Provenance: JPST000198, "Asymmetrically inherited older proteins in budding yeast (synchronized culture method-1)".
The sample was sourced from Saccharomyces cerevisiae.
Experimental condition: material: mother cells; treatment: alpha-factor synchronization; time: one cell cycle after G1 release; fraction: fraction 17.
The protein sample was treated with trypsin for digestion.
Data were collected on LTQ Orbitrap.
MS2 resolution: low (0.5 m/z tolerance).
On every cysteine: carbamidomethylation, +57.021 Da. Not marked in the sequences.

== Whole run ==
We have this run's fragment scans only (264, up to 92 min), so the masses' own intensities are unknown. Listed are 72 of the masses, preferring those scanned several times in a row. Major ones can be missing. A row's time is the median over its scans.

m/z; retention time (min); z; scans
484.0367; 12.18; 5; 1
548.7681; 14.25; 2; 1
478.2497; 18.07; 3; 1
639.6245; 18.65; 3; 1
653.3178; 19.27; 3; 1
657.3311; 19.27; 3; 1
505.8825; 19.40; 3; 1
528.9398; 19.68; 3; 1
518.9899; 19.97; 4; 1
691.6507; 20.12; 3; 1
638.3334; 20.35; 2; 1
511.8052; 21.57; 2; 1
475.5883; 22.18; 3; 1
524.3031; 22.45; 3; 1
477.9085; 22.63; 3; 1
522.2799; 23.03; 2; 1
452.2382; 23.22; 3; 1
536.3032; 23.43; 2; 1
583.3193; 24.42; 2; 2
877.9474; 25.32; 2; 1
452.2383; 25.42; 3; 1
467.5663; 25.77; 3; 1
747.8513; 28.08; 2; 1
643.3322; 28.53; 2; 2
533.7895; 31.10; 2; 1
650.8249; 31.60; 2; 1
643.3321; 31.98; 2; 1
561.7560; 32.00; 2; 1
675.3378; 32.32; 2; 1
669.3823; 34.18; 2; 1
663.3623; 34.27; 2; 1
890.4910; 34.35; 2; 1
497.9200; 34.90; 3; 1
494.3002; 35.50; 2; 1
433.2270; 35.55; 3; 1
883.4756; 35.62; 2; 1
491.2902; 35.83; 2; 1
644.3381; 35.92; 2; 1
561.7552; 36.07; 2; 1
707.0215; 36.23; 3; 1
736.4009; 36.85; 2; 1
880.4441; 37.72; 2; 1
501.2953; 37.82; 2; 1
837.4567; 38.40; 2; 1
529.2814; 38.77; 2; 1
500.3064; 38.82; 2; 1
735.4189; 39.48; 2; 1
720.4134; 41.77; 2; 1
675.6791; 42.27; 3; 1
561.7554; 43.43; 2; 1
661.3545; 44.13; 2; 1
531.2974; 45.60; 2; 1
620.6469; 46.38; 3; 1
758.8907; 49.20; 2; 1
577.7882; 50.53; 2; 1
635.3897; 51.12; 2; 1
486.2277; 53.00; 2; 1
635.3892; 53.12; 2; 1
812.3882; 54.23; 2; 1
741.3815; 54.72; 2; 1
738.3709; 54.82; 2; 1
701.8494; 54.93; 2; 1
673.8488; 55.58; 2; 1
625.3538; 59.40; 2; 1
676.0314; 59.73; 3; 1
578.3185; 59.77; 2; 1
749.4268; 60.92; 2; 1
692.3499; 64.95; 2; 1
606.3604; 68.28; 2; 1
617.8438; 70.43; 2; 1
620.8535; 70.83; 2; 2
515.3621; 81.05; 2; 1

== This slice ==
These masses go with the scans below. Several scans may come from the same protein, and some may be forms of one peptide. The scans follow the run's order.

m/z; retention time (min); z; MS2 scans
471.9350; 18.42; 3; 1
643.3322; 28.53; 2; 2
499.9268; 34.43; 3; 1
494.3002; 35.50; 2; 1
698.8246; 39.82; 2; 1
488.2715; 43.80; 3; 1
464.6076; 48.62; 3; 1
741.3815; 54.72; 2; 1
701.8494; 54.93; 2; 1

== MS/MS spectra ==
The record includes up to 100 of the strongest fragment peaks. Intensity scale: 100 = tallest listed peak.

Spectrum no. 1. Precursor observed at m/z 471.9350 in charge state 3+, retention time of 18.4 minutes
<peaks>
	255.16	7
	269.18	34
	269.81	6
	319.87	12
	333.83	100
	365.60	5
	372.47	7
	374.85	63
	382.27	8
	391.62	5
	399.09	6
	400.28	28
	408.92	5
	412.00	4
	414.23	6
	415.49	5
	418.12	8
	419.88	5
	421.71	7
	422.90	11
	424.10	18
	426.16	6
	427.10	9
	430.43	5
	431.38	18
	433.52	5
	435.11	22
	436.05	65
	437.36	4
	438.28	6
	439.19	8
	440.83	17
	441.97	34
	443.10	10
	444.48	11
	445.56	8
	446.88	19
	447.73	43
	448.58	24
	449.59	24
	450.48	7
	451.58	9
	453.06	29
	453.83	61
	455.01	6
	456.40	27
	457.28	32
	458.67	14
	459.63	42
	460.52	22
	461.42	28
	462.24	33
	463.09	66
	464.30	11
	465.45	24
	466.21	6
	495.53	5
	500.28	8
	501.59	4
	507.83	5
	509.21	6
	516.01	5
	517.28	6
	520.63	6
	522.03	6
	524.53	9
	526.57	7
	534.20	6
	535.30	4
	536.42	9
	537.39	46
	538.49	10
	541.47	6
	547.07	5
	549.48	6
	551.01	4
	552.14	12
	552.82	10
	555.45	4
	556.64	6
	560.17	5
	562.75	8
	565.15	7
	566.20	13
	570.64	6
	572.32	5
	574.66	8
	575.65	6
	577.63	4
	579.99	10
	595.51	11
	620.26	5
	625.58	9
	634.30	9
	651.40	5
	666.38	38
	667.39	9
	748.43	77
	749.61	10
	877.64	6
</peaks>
Putative IDs: no reliable match

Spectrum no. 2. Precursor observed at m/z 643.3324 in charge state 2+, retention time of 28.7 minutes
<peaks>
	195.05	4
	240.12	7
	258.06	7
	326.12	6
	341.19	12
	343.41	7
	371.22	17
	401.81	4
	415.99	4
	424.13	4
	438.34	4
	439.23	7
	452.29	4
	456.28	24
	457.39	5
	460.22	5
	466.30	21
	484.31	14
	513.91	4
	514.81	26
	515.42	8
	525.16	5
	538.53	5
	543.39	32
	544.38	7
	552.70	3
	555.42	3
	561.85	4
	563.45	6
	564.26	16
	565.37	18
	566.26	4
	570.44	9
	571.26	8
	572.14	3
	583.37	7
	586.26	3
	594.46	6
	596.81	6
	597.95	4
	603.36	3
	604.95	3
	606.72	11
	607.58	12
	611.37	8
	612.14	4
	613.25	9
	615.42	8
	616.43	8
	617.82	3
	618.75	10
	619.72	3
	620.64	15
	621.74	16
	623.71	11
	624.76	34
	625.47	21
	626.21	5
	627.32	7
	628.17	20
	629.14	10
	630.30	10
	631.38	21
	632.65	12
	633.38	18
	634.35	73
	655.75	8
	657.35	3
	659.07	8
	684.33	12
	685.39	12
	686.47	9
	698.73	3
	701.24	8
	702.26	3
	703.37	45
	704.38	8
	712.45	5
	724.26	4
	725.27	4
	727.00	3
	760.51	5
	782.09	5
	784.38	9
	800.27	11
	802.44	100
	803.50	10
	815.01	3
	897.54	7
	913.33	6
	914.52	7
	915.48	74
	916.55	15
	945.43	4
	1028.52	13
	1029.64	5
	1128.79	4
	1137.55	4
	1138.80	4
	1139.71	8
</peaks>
Putative IDs:
  GTVIIVCSDGHK (prob. 99%)
From: UTP--glucose-1-phosphate uridylyltransferase (UGP1, P32861)
Ion assignments:
341.19: y3
456.28: y4
543.39: y5
703.37: y6
802.44: y7
915.48: y8
1028.52: y9
514.81: y9^2
564.26: y10^2
371.22: b4
484.31: b5
583.37: b6
945.43: b9
1139.71: b11
570.44: b11^2
438.34: y4-H2O
439.23: y4-NH3
784.38: y7-H2O
897.54: y8-H2O
240.12: b3-H2O
466.30: b5-H2O
565.37: b6-H2O
634.35: parent-H2O^2
457.39: y4 M+1
544.38: y5 M+1
566.26: b6-H2O M+1
704.38: y6 M+1
803.50: y7 M+1
916.55: y8 M+1
1029.64: y9 M+1

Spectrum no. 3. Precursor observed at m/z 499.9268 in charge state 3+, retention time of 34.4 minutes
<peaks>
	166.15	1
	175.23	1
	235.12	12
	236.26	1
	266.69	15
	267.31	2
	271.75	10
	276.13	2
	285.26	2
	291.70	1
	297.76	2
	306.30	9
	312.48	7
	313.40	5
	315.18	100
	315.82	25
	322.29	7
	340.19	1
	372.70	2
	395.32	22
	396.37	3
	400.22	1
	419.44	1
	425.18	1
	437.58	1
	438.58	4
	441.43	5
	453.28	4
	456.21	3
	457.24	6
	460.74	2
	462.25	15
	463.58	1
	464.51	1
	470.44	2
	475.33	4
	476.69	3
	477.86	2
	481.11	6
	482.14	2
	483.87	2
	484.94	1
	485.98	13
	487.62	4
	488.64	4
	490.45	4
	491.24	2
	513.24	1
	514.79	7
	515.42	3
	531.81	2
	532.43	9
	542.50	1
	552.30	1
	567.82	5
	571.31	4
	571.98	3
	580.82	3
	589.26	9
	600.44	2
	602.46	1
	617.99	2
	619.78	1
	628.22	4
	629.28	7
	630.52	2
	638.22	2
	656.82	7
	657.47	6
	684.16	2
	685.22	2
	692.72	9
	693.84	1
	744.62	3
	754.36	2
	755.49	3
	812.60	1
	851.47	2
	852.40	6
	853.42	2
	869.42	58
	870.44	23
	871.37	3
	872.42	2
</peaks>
Putative IDs:
  GGAGNIFHDPHLTR(+6) (prob. 99%)
From: Protein PAR32 (PAR32, Q12515)
Ion assignments:
395.32: y3
532.43: y4
266.69: y4^2
629.28: y5
315.18: y5^2
441.43: y7^2
514.79: y8^2
571.31: y9^2
692.72: y12^2
462.25: y12^3
754.36: b8
869.42: b9
453.28: b6-NH3
396.37: y3 M+1
870.44: b9 M+1

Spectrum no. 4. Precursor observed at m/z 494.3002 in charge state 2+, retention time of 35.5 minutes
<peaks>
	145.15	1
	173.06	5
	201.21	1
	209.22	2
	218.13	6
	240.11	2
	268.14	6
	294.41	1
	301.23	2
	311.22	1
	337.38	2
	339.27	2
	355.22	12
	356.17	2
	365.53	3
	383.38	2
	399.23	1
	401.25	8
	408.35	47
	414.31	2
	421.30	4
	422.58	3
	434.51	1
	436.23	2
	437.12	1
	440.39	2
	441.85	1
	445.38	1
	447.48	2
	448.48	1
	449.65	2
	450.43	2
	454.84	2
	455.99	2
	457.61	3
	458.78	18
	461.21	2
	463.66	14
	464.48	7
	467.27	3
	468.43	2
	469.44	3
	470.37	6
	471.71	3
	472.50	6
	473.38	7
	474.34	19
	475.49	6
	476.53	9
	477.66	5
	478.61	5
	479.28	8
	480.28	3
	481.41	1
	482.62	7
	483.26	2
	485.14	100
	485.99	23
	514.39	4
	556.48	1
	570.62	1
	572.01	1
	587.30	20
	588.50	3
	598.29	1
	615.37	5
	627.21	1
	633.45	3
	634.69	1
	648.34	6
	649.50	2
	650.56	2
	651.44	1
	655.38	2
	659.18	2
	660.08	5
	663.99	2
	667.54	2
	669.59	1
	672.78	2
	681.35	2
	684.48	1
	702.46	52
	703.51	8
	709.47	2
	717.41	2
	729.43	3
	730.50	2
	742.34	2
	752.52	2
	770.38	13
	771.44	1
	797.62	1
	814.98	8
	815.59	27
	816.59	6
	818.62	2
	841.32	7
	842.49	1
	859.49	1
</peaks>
Putative IDs:
  ATIDILHAK(+6) (prob. 99%)
From: Protein ERP1 (ERP1, Q05359)
Ion assignments:
474.34: y4
587.30: y5
702.46: y6
815.59: y7
408.35: y7^2
458.78: y8^2
173.06: b2
401.25: b4
514.39: b5
268.14: b3-H2O
485.14: parent-H2O^2
475.49: y4 M+1
703.51: y6 M+1
816.59: y7 M+1

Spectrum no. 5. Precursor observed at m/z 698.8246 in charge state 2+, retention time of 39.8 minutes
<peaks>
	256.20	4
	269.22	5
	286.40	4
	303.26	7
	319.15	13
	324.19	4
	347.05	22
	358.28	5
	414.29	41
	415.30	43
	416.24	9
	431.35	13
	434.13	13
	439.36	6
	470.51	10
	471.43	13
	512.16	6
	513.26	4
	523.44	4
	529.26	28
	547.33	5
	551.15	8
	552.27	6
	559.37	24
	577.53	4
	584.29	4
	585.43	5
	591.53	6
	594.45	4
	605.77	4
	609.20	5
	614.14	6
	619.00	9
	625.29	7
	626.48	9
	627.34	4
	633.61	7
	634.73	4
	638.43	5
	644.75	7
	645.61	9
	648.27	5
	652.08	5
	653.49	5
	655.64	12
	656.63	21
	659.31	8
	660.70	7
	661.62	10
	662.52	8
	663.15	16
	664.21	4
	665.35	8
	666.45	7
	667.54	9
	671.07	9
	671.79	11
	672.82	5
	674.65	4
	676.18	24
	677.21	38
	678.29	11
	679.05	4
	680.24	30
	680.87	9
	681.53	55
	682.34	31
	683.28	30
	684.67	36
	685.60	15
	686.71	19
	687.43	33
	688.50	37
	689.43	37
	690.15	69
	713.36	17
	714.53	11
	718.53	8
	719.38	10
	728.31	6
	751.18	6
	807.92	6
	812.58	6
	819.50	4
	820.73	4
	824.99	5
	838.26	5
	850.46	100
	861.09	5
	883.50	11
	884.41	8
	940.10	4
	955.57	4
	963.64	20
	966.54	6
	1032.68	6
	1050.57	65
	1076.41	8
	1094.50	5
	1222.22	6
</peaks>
Putative IDs:
  CWSIYQQQQR (prob. 99%)
From: Large ribosomal subunit protein mL40 (MRPL28, P36527)
Ion assignments:
303.26: y2
431.35: y3
559.37: y4
687.43: y5
850.46: y6
963.64: y7
1050.57: y8
619.00: y9^2
347.05: b2
434.13: b3
547.33: b4
966.54: b7
1094.50: b8
414.29: y3-NH3
1032.68: y8-H2O
529.26: b4-H2O
319.15: a2
690.15: parent-H2O^2

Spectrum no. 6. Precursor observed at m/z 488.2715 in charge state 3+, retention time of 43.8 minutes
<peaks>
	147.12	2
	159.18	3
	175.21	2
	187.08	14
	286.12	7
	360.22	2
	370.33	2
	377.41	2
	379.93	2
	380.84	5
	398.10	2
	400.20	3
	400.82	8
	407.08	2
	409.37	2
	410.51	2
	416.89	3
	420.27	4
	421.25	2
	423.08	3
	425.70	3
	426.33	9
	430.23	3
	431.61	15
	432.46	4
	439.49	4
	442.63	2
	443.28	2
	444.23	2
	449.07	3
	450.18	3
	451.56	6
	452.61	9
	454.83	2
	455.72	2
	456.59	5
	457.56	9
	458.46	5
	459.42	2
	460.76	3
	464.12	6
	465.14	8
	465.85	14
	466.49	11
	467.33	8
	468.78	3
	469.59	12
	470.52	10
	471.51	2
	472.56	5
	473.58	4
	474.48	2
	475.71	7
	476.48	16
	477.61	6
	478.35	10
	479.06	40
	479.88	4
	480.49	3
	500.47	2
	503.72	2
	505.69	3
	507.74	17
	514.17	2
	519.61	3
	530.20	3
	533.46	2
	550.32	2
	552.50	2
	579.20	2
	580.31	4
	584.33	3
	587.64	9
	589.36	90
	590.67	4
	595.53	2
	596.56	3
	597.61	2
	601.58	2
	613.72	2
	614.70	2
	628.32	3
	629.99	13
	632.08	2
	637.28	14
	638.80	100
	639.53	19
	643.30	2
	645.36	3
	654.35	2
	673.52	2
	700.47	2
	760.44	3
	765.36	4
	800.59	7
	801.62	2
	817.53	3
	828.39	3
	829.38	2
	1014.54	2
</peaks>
Putative IDs:
  GEVYTIPLGGSVHK(+6) (prob. 99%)
From: Proteasome subunit beta type-1 (PRE3, P38624)
Ion assignments:
476.48: y4
800.59: y8
400.82: y8^2
457.56: y9^2
507.74: y10^2
589.36: y11^2
638.80: y12^2
426.33: y12^3
469.59: y13^3
187.08: b2
286.12: b3
760.44: b7
465.85: b9^2
587.64: b12^2
629.99: y12-H2O^2
645.36: b6-H2O
159.18: a2
477.61: y4 M+1
801.62: y8 M+1

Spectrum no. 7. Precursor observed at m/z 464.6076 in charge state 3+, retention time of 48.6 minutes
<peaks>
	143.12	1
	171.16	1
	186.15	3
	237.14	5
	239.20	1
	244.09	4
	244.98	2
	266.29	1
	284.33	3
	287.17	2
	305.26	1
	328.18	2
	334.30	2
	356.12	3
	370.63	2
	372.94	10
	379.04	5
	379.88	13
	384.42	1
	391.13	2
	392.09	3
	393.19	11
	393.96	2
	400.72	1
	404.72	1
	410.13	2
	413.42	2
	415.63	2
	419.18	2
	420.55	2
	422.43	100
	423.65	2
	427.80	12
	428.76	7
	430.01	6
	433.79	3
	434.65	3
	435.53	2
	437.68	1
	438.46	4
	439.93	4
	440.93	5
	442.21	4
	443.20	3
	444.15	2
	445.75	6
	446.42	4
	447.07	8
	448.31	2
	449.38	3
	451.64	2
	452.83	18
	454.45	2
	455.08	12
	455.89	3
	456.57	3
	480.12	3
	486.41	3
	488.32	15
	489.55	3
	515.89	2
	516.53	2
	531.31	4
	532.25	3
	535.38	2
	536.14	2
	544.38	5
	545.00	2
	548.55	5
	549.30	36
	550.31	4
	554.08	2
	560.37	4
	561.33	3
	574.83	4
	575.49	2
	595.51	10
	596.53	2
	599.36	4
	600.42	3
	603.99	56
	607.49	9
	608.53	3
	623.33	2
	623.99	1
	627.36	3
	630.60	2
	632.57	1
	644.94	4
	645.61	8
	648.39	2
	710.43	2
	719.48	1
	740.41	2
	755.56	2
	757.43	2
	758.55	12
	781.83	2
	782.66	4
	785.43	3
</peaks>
Putative IDs:
  GK(+6)LEDVHLPFPK(+6) (prob. 95%)
From: Protein arginine N-methyltransferase 1 (HMT1, P38074)
Ion assignments:
607.49: y5
372.94: y6^2
422.43: y7^2
549.30: b5
785.43: b7
393.19: b7^2
550.31: b5 M+1
608.53: y5 M+1

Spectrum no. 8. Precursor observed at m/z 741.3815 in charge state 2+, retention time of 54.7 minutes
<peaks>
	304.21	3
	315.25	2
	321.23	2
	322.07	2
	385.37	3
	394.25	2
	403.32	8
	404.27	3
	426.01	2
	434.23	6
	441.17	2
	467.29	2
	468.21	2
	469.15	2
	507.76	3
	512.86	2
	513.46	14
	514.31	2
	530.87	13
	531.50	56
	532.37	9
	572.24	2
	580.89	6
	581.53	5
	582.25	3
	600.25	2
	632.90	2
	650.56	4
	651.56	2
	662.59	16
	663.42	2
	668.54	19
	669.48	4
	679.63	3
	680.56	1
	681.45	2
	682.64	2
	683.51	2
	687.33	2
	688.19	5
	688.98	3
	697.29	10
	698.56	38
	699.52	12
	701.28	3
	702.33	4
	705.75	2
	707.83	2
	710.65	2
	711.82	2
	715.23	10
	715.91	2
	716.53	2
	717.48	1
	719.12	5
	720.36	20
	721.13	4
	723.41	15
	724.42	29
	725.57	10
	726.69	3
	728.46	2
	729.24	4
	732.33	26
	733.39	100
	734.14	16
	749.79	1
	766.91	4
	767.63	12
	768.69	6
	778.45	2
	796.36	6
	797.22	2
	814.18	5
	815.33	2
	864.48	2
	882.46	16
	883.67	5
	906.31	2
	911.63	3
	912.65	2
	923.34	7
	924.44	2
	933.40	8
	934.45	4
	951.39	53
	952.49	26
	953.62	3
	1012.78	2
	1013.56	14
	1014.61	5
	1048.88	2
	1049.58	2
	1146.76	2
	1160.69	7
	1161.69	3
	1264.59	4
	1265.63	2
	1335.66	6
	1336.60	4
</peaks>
Putative IDs:
  GTYFMDVHPPLAK(+6) (prob. 99%)
From: Dolichyl-phosphate-mannose--protein mannosyltransferase 1 (PMT1, P33775)
Ion assignments:
434.23: y4
531.50: y5
668.54: y6
767.63: y7
882.46: y8
1013.56: y9
1160.69: y10
662.59: y11^2
600.25: b5
715.23: b6
951.39: b8
513.46: y5-H2O
864.48: y8-H2O
304.21: b3-H2O
582.25: b5-H2O
697.29: b6-H2O
796.36: b7-H2O
933.40: b8-H2O
732.33: parent-H2O^2
532.37: y5 M+1
669.48: y6 M+1
768.69: y7 M+1
797.22: b7-H2O M+1
934.45: b8-H2O M+1
952.49: b8 M+1
1014.61: y9 M+1
1161.69: y10 M+1

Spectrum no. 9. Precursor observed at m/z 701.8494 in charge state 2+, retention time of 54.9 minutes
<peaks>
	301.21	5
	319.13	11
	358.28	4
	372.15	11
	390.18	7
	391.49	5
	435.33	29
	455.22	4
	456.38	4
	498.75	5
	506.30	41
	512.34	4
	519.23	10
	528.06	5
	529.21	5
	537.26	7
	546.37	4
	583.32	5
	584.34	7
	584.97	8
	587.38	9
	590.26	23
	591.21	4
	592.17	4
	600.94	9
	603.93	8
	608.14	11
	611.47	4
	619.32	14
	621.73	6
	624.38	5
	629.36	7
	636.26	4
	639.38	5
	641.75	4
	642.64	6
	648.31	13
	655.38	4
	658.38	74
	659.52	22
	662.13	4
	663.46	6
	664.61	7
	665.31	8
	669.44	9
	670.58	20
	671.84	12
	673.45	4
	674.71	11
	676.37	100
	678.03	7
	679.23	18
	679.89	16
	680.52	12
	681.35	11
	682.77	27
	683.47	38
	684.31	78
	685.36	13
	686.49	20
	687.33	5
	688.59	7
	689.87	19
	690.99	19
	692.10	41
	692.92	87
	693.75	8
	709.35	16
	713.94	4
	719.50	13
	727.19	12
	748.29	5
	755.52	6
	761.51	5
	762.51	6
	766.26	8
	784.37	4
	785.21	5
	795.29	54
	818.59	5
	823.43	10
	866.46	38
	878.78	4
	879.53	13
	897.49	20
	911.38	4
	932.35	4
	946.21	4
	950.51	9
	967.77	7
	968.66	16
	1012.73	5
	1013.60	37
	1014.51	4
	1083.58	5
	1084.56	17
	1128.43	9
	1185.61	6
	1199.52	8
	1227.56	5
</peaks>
Putative IDs:
  CGTAFALGIACAGK(+6) (prob. 99%)
From: 26S proteasome regulatory subunit RPN2 (RPN2, P32565)
Ion assignments:
512.34: y5
795.29: y8
866.46: y9
1013.60: y10
1084.56: y11
1185.61: y12
319.13: b3
390.18: b4
537.26: b5
608.14: b6
665.31: y7-NH3
301.21: b3-H2O
372.15: b4-H2O
519.23: b5-H2O
590.26: b6-H2O
692.92: parent-H2O^2
591.21: b6-H2O M+1
1014.51: y10 M+1

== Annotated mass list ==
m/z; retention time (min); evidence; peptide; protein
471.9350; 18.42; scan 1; unlabelled; -
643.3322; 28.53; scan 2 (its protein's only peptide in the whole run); GTVIIVCSDGHK; UGP1 (rests on one peptide)
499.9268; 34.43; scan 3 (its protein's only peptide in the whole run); GGAGNIFHDPHLTR(+6); PAR32 (rests on one peptide)
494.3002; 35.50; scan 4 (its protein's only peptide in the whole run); ATIDILHAK(+6); ERP1 (rests on one peptide)
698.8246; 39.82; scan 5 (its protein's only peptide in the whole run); CWSIYQQQQR; MRPL28 (rests on one peptide)
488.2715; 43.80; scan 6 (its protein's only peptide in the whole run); GEVYTIPLGGSVHK(+6); PRE3 (rests on one peptide)
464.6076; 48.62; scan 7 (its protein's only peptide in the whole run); GK(+6)LEDVHLPFPK(+6); HMT1 (rests on one peptide)
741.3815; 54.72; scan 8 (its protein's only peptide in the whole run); GTYFMDVHPPLAK(+6); PMT1 (rests on one peptide)
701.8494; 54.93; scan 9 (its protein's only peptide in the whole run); CGTAFALGIACAGK(+6); RPN2 (rests on one peptide)